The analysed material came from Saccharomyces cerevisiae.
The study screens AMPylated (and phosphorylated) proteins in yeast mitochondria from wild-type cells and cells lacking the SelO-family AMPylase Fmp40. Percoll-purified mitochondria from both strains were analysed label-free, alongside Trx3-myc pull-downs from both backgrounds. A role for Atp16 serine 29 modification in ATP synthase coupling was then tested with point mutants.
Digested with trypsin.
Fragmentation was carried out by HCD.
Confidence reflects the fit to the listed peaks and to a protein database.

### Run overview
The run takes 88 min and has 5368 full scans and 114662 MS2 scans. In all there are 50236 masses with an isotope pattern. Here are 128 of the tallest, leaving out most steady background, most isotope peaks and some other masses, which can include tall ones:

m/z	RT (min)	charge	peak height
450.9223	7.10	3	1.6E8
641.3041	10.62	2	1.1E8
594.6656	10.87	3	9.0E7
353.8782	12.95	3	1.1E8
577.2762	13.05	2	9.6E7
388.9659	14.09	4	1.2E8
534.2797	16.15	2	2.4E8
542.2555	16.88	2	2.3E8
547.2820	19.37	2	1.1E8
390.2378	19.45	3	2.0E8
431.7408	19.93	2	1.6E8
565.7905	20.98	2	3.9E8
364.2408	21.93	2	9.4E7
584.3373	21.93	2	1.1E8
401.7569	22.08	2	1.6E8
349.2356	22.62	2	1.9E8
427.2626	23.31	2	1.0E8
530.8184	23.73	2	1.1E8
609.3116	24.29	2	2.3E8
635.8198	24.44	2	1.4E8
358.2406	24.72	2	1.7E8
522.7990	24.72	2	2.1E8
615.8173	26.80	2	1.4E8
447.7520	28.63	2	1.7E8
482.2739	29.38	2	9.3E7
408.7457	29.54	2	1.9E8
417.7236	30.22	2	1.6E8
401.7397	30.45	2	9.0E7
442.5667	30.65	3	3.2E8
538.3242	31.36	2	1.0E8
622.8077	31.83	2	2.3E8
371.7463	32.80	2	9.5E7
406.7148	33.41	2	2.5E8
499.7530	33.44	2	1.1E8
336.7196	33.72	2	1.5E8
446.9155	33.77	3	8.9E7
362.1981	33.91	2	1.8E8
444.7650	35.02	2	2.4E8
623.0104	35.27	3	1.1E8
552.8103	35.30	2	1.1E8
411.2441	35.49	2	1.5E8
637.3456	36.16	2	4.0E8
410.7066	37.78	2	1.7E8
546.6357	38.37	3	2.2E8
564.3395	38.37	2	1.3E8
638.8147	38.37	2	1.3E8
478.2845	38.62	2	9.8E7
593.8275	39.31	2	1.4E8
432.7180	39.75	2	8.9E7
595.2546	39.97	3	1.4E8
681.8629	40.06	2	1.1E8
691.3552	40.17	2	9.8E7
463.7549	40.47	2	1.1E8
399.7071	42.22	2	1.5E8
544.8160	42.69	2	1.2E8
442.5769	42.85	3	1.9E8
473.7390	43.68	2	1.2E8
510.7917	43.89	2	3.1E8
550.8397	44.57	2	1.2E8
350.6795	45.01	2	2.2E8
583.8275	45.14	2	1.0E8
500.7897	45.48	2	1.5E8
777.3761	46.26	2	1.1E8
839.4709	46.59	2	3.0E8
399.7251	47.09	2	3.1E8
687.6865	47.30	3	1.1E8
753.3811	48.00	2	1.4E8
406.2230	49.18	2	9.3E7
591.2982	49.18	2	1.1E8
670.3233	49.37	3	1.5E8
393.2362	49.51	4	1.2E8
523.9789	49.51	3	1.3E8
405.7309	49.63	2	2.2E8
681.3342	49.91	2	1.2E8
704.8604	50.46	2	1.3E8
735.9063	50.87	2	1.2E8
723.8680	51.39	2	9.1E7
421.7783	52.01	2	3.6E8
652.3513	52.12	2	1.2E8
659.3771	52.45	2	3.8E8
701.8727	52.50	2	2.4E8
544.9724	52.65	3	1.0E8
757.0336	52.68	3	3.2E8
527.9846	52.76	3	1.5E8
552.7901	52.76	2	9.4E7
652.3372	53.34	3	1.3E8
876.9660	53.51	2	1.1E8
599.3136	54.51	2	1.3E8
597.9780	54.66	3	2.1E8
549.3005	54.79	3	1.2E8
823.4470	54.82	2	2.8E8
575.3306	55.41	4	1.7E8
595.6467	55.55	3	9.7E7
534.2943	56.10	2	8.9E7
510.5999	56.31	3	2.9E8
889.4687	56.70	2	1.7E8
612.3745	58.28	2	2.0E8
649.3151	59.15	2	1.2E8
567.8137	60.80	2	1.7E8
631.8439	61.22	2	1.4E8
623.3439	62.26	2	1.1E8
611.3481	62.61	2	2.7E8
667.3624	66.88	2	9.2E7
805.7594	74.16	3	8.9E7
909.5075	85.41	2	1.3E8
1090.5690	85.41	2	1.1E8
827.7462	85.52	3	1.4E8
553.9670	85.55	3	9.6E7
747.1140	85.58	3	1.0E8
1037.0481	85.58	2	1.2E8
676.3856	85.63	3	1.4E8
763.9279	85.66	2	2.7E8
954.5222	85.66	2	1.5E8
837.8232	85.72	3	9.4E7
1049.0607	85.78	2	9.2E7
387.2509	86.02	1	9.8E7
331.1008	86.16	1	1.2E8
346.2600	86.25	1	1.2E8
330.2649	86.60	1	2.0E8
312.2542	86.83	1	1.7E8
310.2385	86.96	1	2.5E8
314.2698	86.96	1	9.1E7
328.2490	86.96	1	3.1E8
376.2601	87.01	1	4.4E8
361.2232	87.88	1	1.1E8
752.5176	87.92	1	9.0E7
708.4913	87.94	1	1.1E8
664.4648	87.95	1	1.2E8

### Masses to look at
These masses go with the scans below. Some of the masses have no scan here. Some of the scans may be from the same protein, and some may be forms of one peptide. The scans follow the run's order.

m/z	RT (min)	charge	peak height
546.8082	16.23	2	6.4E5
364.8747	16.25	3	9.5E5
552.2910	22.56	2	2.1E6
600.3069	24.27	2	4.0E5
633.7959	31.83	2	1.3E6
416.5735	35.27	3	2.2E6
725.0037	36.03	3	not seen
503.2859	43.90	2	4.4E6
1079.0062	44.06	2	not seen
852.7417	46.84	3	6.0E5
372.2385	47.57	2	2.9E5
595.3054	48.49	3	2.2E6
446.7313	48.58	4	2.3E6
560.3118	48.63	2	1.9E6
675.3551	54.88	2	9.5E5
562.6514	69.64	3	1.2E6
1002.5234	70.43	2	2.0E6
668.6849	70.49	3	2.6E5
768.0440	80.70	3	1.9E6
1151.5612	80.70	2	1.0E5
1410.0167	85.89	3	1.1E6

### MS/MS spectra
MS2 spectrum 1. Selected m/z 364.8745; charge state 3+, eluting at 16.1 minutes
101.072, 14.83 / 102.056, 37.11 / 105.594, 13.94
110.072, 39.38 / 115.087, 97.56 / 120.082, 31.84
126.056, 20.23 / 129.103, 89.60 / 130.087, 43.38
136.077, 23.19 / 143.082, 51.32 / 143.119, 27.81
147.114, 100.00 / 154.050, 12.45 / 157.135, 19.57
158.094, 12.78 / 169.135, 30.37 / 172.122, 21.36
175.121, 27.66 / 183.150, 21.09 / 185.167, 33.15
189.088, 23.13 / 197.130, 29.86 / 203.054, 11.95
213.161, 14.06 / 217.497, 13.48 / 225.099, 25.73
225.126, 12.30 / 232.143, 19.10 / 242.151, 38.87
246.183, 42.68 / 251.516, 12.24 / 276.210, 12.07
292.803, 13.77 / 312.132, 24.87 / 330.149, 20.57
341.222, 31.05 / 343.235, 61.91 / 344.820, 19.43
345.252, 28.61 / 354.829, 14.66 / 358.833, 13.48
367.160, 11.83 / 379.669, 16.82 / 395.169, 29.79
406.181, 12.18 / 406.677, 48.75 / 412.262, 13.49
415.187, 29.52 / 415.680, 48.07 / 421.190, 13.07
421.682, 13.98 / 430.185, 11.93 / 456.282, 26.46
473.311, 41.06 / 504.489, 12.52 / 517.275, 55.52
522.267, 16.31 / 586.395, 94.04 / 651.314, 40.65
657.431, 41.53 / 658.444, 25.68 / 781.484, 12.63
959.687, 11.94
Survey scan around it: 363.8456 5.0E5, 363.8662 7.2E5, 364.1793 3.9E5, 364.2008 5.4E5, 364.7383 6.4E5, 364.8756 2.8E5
Candidate: SSHPIEVPVK, 0.99
Source protein: Aminopeptidase 2, mitochondrial (APE2, P32454)
Marked peaks:
  147.11 y1
  129.10 y1-H2O
  343.24 y3
  130.09 y1-NH3
  246.18 y2
  651.31 b6
  110.07 imm H
  102.06 imm E
  312.13 b3
  172.12 y3++
  522.27 b5
  781.48 y7

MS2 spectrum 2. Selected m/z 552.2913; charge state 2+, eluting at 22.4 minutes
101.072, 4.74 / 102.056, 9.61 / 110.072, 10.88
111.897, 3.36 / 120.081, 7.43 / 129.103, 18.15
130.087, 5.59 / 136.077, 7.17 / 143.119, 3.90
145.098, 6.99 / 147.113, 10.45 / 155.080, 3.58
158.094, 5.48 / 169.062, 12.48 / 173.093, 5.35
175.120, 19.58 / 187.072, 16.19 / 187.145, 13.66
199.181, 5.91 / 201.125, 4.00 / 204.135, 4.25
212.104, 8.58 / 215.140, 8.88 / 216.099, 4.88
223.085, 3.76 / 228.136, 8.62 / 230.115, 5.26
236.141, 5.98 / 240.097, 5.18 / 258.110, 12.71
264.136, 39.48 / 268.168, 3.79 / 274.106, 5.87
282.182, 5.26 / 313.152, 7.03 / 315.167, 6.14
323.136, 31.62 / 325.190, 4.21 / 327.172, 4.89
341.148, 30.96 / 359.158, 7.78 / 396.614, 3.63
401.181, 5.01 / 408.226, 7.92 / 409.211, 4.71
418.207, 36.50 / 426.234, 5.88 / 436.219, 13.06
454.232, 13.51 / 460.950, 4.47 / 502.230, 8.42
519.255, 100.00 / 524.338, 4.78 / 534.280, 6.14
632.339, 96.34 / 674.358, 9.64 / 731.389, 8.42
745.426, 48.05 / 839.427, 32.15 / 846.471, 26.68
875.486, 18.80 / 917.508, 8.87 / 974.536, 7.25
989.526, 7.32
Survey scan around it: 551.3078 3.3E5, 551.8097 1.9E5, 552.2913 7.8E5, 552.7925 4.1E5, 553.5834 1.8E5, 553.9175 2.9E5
Candidate: EGATLITGGER, 0.99
Source protein: Potassium-activated aldehyde dehydrogenase, mitochondrial (ALD4, P46367)
Marked peaks:
  519.26 y5
  632.34 y6
  745.43 y7
  418.21 y4
  341.15 b4-H2O
  846.47 y8
  175.12 y1
  187.07 b2
  187.15 internal TL-CO
  454.23 b5-H2O
  258.11 b3
  169.06 b2-H2O
  102.06 a1
  215.14 internal TL
  917.51 y9
  502.23 y5-NH3
  359.16 b4
  974.54 y10
  145.10 internal AT-CO
  158.09 y1-NH3
  173.09 internal AT
  230.12 a3
  240.10 b3-H2O
  401.18 y4-NH3
  216.10 internal TGG

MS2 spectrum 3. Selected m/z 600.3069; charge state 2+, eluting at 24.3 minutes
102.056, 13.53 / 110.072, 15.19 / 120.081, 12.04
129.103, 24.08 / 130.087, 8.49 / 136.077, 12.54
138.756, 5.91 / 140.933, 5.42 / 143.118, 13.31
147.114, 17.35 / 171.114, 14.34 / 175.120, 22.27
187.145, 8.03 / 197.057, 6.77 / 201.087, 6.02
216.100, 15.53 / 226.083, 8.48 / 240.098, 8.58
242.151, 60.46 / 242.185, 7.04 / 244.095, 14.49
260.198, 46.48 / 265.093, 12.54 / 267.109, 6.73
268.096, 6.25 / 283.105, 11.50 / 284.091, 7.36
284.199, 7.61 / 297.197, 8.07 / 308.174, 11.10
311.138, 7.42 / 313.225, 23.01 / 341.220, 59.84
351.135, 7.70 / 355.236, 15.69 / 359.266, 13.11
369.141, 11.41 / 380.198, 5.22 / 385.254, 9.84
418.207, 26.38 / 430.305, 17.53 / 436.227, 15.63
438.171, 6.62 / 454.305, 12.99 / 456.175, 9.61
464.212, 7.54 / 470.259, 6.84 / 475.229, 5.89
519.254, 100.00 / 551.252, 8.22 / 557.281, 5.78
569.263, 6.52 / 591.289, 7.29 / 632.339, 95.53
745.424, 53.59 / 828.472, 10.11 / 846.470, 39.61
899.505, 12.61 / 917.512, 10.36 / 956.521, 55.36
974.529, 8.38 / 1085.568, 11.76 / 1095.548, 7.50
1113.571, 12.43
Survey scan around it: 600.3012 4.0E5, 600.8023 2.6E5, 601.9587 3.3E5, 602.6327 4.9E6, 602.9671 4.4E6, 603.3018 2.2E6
Candidate: NE(-h2o)GATLITGGER, 0.35; else NEGAT(-h2o)LITGGER, 0.05; else other, 0.60
Positional isomers that this scan does not fully resolve.
Source protein: Potassium-activated aldehyde dehydrogenase, mitochondrial (ALD4, P46367), if the peptide is right
Marked peaks (top candidate):
  519.25 y5
  632.34 y6
  956.52 y10-H2O
  745.42 y7
  846.47 y8
  418.21 y4
  175.12 y1
  216.10 internal TGG
  244.10 internal GGE
  102.06 imm E
  899.51 y9-H2O
  265.09 b3-H2O
  1085.57 y11
  283.11 b3
  917.51 y9
  240.10 internal E(-h2o)GA
  226.08 b2
  974.53 y10
  551.25 b6-NH3

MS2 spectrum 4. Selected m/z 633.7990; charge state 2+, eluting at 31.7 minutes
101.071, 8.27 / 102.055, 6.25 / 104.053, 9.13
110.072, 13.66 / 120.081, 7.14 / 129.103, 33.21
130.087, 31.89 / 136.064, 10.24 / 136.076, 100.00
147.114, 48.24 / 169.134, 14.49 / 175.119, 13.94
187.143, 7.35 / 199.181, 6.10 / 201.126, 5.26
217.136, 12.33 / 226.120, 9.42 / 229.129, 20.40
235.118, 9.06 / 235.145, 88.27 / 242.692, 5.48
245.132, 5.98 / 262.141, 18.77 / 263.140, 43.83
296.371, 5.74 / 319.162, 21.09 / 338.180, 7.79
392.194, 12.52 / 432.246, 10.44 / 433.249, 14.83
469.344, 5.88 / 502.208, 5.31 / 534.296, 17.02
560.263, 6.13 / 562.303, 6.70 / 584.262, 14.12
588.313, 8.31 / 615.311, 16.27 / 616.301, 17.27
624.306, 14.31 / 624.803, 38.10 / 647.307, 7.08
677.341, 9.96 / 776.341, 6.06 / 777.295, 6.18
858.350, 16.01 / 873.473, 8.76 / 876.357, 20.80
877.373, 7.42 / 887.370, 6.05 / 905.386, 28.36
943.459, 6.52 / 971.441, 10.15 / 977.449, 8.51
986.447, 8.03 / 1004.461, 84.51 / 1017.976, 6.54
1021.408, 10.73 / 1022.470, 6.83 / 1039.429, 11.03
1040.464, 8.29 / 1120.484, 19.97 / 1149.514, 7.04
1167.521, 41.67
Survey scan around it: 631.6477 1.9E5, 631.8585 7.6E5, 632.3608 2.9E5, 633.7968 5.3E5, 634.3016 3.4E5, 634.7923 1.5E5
Candidate: VYVEESIYDK with a sodium ion in place of a proton (+21.982 Da) (unlocalised), 0.90
Source protein: Potassium-activated aldehyde dehydrogenase, mitochondrial (ALD4, P46367)
Marked peaks:
  136.08 imm Y
  235.15 a2
  1004.46 y8
  147.11 y1
  263.14 b2
  1167.52 y9
  624.80 p-H2O++
  129.10 y1-H2O
  130.09 y1-NH3
  905.39 y7
  1120.48 b9
  584.26 y9++
  986.45 y8-H2O
  647.31 y5
  1149.51 y9-H2O
  102.06 imm E
  560.26 y4
  776.34 y6
  887.37 y7-H2O
  245.13 b2-H2O
  201.13 internal SI

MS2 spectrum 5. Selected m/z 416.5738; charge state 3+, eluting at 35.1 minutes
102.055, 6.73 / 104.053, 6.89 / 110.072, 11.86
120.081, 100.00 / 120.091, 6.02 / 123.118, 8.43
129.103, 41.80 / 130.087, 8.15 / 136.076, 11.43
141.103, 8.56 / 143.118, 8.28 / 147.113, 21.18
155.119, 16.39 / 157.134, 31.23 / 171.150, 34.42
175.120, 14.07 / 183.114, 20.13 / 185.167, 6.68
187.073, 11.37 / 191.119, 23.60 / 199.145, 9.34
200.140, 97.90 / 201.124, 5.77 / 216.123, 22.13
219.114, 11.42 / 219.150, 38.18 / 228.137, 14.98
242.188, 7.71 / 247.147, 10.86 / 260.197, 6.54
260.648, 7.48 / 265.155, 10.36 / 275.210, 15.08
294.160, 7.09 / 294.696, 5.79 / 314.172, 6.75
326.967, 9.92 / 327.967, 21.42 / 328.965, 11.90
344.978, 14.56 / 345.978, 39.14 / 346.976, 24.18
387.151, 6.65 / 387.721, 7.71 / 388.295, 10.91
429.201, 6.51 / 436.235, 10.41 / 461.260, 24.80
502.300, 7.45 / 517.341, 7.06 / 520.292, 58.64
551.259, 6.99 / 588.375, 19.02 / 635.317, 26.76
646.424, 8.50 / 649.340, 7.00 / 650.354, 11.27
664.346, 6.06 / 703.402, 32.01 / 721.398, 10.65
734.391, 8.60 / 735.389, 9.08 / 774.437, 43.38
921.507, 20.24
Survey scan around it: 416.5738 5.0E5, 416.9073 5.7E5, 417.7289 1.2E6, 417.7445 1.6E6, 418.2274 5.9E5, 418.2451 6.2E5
Candidate: NIVFADAELKK, 0.99
Source protein: Potassium-activated aldehyde dehydrogenase, mitochondrial (ALD4, P46367)
Marked peaks:
  120.08 imm F
  200.14 a2
  774.44 y7
  129.10 y1-H2O
  703.40 y6
  461.26 y8++
  147.11 y1
  921.51 y8
  588.38 y5
  275.21 y2
  228.14 b2
  388.30 y3
  130.09 y1-NH3
  387.72 y7++
  517.34 y4
  314.17 internal AEL
  102.06 imm E
  387.15 internal ADAE
  429.20 internal DAEL
  294.70 y5++

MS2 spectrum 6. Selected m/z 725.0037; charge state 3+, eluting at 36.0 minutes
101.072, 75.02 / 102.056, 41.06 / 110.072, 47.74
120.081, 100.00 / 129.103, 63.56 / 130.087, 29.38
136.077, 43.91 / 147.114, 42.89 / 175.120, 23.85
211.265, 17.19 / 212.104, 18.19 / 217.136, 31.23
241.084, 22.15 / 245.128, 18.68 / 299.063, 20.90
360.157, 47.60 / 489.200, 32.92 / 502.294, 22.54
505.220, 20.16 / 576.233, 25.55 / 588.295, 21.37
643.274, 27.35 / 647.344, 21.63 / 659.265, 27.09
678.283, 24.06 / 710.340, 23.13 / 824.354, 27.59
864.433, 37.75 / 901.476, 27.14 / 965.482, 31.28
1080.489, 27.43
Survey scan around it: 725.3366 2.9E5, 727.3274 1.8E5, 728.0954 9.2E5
Candidate: PFDESTFQGAQTSQM(ox)QLNK, 0.99
Source protein: Potassium-activated aldehyde dehydrogenase, mitochondrial (ALD4, P46367)
Marked peaks:
  120.08 imm F
  101.07 imm Q
  129.10 y1-H2O
  360.16 b3
  147.11 y1
  102.06 imm E
  864.43 y7
  489.20 b4
  965.48 y8
  217.14 a2
  130.09 y1-NH3
  824.35 b7
  1080.49 b10
  901.48 y8-CH4SO
  659.27 b6-H2O
  576.23 b5
  502.29 y4
  245.13 b2

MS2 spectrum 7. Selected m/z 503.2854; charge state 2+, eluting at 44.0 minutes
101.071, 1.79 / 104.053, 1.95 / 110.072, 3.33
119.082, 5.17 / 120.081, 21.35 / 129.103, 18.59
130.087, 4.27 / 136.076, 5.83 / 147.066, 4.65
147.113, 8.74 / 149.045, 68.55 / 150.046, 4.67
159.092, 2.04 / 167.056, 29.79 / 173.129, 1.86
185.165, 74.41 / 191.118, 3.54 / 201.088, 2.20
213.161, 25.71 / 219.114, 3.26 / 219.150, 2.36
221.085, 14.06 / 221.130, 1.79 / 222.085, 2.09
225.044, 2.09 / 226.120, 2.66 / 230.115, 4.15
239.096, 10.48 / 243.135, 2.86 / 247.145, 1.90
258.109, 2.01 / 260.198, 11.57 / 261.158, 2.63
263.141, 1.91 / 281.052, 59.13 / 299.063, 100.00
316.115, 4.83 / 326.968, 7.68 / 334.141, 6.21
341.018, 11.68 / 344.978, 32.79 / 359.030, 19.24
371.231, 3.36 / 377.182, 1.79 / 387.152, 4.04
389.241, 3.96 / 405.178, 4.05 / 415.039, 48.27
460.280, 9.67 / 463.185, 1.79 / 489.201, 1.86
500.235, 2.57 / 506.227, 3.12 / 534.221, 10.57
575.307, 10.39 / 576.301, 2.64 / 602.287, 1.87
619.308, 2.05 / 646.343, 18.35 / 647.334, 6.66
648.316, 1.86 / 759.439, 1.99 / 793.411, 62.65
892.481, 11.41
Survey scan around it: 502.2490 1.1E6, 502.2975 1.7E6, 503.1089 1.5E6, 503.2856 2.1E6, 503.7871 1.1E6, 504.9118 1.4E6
Candidate: IVFADAELK, 0.99
Source protein: Potassium-activated aldehyde dehydrogenase, mitochondrial (ALD4, P46367)
Marked peaks:
  185.17 a2
  793.41 y7
  213.16 b2
  120.08 imm F
  129.10 y1-H2O
  646.34 y6
  260.20 y2
  892.48 y8
  575.31 y5
  460.28 y4
  147.11 y1
  334.14 internal FAD
  316.12 internal DAE
  130.09 y1-NH3
  405.18 internal FADA
  387.15 internal ADAE
  389.24 y3
  371.23 y3-H2O
  258.11 internal ADA

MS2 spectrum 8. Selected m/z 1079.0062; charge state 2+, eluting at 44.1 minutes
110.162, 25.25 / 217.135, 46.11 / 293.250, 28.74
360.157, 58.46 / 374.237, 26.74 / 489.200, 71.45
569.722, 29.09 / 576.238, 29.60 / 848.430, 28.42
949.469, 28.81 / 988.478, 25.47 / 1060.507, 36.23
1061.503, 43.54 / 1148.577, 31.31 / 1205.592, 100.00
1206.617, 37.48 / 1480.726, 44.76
Compared with scan 6, this peptide measures about 15.99 Da lighter. Shared peaks include that scan's b3, b4 and b5. Shifted by that mass: that scan's y7 to 848.43.
Candidate: PFDESTFQGAQTSQMQLNK, 0.99
Source protein: Potassium-activated aldehyde dehydrogenase, mitochondrial (ALD4, P46367)
Marked peaks:
  1205.59 y11
  489.20 b4
  360.16 b3
  217.14 a2
  1480.73 y13
  1061.50 y9-NH3 isotope
  1060.51 y9-NH3
  1148.58 y10
  576.24 b5
  949.47 y8
  848.43 y7
  374.24 y3

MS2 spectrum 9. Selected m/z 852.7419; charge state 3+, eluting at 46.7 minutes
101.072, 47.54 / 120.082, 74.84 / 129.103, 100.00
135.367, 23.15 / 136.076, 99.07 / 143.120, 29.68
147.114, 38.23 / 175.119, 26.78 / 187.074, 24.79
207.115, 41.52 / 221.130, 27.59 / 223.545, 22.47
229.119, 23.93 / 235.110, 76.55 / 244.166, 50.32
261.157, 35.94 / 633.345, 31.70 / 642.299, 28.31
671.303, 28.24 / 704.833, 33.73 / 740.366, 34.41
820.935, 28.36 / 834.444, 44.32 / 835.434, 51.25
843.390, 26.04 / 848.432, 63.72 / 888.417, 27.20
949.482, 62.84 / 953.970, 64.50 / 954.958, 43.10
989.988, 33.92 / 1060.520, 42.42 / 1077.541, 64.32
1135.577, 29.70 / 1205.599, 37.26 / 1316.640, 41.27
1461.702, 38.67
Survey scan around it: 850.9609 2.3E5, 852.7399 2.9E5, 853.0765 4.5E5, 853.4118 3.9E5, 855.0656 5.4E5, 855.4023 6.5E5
Compared with scan 8, the neutral mass is about 399.21 Da heavier. Shared peaks include that scan's y7, y8 and y11. Moved by the same mass: scan 8's b4 to 888.42 (b8 here).
Candidate: KVGDPFDESTFQGAQTSQMQLNK, 0.90
Source protein: Potassium-activated aldehyde dehydrogenase, mitochondrial (ALD4, P46367)
Marked peaks:
  129.10 y1-H2O
  120.08 imm F
  1077.54 y9
  848.43 y7
  949.48 y8
  101.07 imm Q
  1060.52 y9-NH3
  1316.64 y12-NH3
  147.11 y1
  1205.60 y11
  261.16 y2
  704.83 b13++
  633.35 y5
  888.42 b8

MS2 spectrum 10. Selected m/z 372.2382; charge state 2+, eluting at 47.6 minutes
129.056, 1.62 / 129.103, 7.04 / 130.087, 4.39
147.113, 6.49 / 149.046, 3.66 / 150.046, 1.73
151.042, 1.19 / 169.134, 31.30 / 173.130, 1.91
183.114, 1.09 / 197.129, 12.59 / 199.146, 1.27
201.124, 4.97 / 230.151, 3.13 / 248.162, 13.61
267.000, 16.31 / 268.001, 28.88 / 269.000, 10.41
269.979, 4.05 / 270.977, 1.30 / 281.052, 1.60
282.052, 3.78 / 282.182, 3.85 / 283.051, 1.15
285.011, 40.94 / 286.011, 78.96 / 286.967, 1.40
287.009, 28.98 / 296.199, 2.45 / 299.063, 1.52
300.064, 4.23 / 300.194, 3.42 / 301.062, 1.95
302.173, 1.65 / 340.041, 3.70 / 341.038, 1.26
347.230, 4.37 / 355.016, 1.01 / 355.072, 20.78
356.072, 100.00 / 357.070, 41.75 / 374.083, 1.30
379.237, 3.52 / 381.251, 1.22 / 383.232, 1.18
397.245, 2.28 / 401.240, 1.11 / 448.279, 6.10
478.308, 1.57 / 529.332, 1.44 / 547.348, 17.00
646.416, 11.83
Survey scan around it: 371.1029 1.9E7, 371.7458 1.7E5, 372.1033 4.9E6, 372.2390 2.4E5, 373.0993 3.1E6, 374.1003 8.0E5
Candidate: PVVTVTK, 0.99
Source protein: Potassium-activated aldehyde dehydrogenase, mitochondrial (ALD4, P46367)
Marked peaks:
  169.13 a2
  547.35 y5
  248.16 y2
  197.13 b2
  646.42 y6
  129.10 y1-H2O
  147.11 y1
  448.28 y4
  130.09 y1-NH3
  347.23 y3
  282.18 internal VVT-H2O
  379.24 b4-H2O
  300.19 internal VVT
  230.15 y2-H2O
  296.20 b3
  397.25 b4
  302.17 internal TVT
  478.31 b5-H2O
  529.33 y5-H2O
  401.24 internal VTVT

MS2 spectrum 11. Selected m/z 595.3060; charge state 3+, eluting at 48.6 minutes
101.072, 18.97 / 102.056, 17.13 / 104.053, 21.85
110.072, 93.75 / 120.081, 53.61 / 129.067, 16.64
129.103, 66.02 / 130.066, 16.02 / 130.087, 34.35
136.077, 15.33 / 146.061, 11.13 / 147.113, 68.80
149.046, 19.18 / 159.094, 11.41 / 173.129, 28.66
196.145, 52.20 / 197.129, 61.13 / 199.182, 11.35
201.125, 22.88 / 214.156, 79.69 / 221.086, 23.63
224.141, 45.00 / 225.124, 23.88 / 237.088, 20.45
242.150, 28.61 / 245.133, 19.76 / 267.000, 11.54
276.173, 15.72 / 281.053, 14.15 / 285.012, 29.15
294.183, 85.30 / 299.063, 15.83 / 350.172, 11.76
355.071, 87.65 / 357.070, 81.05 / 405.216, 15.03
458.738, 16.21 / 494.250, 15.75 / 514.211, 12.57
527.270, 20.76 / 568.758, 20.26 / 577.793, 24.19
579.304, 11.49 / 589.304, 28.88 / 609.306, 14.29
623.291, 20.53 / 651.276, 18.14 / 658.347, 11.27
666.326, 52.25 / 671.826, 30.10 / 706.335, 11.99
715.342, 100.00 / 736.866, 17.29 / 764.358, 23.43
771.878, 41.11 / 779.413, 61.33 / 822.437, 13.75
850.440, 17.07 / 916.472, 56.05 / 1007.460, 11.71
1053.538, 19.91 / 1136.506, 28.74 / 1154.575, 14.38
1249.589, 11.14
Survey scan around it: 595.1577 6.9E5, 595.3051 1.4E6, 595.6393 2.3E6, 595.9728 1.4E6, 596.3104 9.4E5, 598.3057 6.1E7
Candidate: QLISGMTHHLGWEFK, 0.99
Source protein: Aminopeptidase 2, mitochondrial (APE2, P32454)
Marked peaks:
  715.34 y12++
  110.07 imm H
  294.18 y2
  214.16 a2
  147.11 y1
  129.10 y1-H2O
  779.41 y6
  916.47 y7
  120.08 imm F
  666.33 y5
  224.14 b2-H2O
  771.88 y13++
  130.09 y1-NH3
  671.83 y11++
  589.30 p-H2O+++
  173.13 internal IS-CO
  242.15 b2
  577.79 y9++
  225.12 b2-NH3
  201.13 internal IS
  104.05 imm M
  527.27 y8++
  1053.54 y8
  101.07 a1
  736.87 b13-H2O++
  102.06 imm E
  458.74 y7++
  494.25 b9-H2O++
  276.17 y2-H2O
  405.22 y3-H2O
  1154.58 y9
  609.31 y4
  706.34 y12-H2O++
  579.30 b11-H2O++
  159.09 imm W

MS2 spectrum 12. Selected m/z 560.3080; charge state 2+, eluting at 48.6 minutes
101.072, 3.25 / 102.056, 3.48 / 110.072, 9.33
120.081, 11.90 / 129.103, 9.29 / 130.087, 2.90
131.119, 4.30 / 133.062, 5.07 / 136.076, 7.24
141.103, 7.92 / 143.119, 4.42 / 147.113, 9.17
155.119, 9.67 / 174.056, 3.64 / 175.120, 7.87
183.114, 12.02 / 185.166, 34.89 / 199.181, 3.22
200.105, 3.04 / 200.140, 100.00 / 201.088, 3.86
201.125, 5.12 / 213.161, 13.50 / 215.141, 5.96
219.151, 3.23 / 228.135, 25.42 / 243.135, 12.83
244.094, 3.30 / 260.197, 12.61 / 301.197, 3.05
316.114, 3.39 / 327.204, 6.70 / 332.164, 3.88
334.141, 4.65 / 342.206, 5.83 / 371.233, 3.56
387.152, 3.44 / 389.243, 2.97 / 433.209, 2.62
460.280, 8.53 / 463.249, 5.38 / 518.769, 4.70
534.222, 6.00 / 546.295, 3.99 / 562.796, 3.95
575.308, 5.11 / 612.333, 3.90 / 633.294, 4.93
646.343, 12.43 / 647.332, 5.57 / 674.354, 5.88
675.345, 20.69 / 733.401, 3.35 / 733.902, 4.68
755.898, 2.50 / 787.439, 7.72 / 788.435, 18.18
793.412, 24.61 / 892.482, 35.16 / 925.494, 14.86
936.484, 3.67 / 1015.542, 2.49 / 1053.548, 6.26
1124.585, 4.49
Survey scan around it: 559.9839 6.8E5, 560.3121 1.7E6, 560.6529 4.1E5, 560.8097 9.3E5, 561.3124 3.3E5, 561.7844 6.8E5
Compared with scan 7, this peptide measures about 114.05 Da heavier. The peaks in common include scan 7's y1, y2, y3, y4, y5, y6, y7 and y8. Shifted by that mass: scan 7's b2 to 327.20 (b3 here).
Candidate: NIVFADAELK, 0.99
Source protein: Potassium-activated aldehyde dehydrogenase, mitochondrial (ALD4, P46367)
Marked peaks:
  200.14 a2
  892.48 y8
  185.17 internal IV-CO
  228.14 b2
  793.41 y7
  213.16 internal IV
  243.14 internal EL
  260.20 y2
  646.34 y6
  120.08 imm F
  129.10 y1-H2O
  147.11 y1
  460.28 y4
  327.20 b3
  215.14 internal EL-CO
  575.31 y5
  334.14 internal FAD
  201.09 internal AE
  371.23 y3-H2O
  102.06 imm E
  387.15 internal ADAE
  316.11 internal DAE
  389.24 y3
  130.09 y1-NH3
  433.21 internal VFAD

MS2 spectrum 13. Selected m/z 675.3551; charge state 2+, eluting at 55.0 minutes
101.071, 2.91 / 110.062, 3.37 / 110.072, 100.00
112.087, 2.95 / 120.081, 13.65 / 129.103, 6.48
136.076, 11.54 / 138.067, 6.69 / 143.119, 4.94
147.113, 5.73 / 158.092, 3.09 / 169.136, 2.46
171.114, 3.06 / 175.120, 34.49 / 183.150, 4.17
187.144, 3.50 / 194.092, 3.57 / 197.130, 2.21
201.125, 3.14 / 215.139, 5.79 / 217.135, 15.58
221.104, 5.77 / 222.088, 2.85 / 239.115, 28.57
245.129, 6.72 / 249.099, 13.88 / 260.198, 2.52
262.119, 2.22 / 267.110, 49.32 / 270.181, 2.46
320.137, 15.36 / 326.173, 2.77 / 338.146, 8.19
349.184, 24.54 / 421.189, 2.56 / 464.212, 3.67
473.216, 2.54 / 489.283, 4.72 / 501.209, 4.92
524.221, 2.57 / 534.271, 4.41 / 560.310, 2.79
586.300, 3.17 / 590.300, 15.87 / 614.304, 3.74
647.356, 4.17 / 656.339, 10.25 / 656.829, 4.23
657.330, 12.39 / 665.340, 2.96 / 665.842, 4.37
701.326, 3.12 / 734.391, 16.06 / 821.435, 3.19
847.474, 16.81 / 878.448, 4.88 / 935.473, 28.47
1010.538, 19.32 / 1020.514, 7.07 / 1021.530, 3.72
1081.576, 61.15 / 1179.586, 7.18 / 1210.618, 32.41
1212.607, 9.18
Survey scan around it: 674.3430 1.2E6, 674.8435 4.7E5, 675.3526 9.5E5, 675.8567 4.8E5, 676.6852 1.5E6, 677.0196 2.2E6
Candidate: AVPFGGFNASGLGR, 0.99
Source protein: Potassium-activated aldehyde dehydrogenase, mitochondrial (ALD4, P46367)
Marked peaks:
  175.12 y1
  935.47 y10
  590.30 y12++
  120.08 imm F
  657.33 y7-NH3
  656.34 y7-H2O
  1179.59 y12
  143.12 a2
  878.45 y9
  489.28 y5
  821.44 y8
  158.09 y1-NH3
  171.11 b2
  112.09 imm R-NH3
  560.31 y6
  262.12 internal FGG

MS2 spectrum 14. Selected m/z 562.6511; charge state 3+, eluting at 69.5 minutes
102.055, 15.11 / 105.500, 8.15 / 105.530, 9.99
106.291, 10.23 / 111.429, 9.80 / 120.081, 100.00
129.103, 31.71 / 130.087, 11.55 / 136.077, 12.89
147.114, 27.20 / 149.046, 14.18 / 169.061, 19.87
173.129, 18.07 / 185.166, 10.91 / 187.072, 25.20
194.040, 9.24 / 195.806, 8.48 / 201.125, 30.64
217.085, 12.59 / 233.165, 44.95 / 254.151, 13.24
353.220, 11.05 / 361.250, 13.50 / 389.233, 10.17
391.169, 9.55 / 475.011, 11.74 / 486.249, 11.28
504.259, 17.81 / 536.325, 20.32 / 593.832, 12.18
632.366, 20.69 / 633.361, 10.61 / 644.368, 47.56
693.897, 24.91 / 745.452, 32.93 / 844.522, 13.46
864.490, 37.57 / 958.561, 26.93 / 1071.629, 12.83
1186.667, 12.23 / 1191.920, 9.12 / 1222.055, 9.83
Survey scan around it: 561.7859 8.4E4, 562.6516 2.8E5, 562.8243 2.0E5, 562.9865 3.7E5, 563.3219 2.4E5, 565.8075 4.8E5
Candidate: EGIVTDLNVLKDLEK, 0.99
Source protein: Inner membrane assembly complex subunit 22 (INA22, P40576)
Marked peaks:
  644.37 y11++
  745.45 y6
  129.10 y1-H2O
  201.13 internal VT
  147.11 y1
  958.56 y8
  187.07 b2
  693.90 y12++
  632.37 y5
  536.33 y9++
  169.06 b2-H2O
  173.13 internal VT-CO
  504.26 y4
  102.06 a1
  844.52 y7
  1071.63 y9
  217.09 internal TD
  1186.67 y10
  593.83 y10++
  130.09 y1-NH3
  486.25 y4-H2O
  389.23 y3

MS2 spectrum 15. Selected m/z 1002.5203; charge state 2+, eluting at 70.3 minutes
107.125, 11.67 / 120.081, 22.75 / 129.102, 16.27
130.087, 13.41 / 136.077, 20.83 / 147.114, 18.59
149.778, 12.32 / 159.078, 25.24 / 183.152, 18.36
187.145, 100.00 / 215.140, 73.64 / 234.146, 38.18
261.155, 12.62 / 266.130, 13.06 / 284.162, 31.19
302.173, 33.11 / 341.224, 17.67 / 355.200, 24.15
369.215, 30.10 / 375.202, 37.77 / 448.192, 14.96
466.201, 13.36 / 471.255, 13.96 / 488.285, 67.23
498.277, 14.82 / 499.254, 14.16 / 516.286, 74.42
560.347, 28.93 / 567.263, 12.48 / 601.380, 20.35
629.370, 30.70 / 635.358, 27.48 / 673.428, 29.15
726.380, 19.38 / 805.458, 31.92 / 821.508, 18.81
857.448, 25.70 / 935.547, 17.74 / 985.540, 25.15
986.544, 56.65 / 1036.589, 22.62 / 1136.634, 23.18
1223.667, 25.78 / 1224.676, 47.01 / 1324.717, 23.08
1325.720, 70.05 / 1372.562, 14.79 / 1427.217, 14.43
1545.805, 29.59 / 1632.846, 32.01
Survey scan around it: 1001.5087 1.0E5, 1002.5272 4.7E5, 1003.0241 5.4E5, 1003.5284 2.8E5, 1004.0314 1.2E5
Candidate: TLSASGYTSTTNFLNLVSK, 0.99
Source protein: Aminopeptidase 2, mitochondrial (APE2, P32454)
Marked peaks:
  187.15 a2
  215.14 b2
  234.15 y2
  302.17 b3
  284.16 b3-H2O
  673.43 y6
  560.35 y5
  1223.67 y11
  355.20 b4-H2O
  1136.63 y10
  1324.72 y12
  120.08 imm F
  136.08 imm Y
  147.11 y1
  129.10 y1-H2O
  499.25 b6-H2O
  130.09 y1-NH3

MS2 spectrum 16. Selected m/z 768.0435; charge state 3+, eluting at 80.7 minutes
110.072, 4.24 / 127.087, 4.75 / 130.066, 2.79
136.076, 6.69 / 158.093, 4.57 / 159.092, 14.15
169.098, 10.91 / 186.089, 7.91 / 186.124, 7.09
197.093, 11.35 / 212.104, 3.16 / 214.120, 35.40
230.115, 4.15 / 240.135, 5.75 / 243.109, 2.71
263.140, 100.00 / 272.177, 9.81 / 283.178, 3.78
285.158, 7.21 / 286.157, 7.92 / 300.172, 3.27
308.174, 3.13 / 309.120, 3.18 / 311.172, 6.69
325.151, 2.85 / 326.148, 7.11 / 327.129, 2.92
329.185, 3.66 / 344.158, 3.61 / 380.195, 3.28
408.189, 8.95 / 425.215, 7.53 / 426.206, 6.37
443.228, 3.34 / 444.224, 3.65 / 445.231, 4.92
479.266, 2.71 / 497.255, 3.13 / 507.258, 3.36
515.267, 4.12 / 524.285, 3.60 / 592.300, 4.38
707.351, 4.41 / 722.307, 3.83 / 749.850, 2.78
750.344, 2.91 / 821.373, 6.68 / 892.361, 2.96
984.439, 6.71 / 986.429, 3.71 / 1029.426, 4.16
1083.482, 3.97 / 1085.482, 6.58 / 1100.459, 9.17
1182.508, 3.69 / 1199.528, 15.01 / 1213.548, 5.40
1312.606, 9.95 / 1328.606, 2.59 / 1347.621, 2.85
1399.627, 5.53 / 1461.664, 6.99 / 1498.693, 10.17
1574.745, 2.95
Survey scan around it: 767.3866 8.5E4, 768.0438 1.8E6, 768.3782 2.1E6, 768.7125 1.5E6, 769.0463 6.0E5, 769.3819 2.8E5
Candidate: VNAGTVWINTYNDFHHAVPF, 0.90
Source protein: Potassium-activated aldehyde dehydrogenase, mitochondrial (ALD4, P46367)
Marked peaks:
  263.14 y2
  214.12 b2
  159.09 imm W
  197.09 b2-NH3
  272.18 internal WI-CO
  286.16 internal VW
  186.09 internal NA
  425.22 b5-H2O
  285.16 b3
  186.12 a2
  1461.66 y12
  136.08 imm Y
  311.17 internal INT-H2O
  426.21 b5-NH3
  445.23 internal HHAV
  158.09 internal NA-CO
  110.07 imm H
  230.12 internal AGT
  515.27 internal WINT
  329.19 internal INT
  444.22 internal GTVW
  344.16 internal NAGT
  524.29 b6-H2O
  443.23 b5
  300.17 internal WI
  212.10 internal AGT-H2O
  308.17 internal HAV
  1574.75 y13
  325.15 b4-NH3
  1347.62 y11
  243.11 internal NAG

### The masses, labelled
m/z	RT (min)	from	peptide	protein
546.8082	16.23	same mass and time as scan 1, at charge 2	SSHPIEVPVK	APE2
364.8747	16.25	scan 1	SSHPIEVPVK	APE2
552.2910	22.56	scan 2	EGATLITGGER	ALD4
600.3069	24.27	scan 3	NE(-h2o)GATLITGGER (only a guess)	ALD4, if the peptide is right
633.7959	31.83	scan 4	VYVEESIYDK with a sodium ion in place of a proton (+21.982 Da) (unlocalised)	ALD4
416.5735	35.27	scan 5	NIVFADAELKK	ALD4
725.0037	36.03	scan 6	PFDESTFQGAQTSQM(ox)QLNK	ALD4
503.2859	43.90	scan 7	IVFADAELK	ALD4
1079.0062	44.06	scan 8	PFDESTFQGAQTSQMQLNK	ALD4
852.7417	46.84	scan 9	KVGDPFDESTFQGAQTSQMQLNK	ALD4
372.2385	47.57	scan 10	PVVTVTK	ALD4
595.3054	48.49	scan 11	QLISGMTHHLGWEFK	APE2
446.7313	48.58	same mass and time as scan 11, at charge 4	QLISGMTHHLGWEFK	APE2
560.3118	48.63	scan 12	NIVFADAELK	ALD4
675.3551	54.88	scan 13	AVPFGGFNASGLGR	ALD4
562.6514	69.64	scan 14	EGIVTDLNVLKDLEK	INA22
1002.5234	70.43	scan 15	TLSASGYTSTTNFLNLVSK	APE2
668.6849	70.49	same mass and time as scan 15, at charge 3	TLSASGYTSTTNFLNLVSK	APE2
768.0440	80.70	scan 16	VNAGTVWINTYNDFHHAVPF	ALD4
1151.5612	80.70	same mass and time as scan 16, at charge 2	VNAGTVWINTYNDFHHAVPF	ALD4
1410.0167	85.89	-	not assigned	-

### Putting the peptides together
- Scans 1, 11 and 15: 3 peptides of Aminopeptidase 2, mitochondrial (APE2, P32454). These scans cover residues 459-468, 658-676 and 717-731 of its 952 residues.
- Scans 2, 4, 5, 6, 7, 8, 9, 10, 12, 13 and 16: 10 peptides of Potassium-activated aldehyde dehydrogenase, mitochondrial (ALD4, P46367). These scans cover residues 297-307, 330-339, 352-374, 385-395, 425-431 and 468-497 of its 519 residues. Scan 3 may belong here too.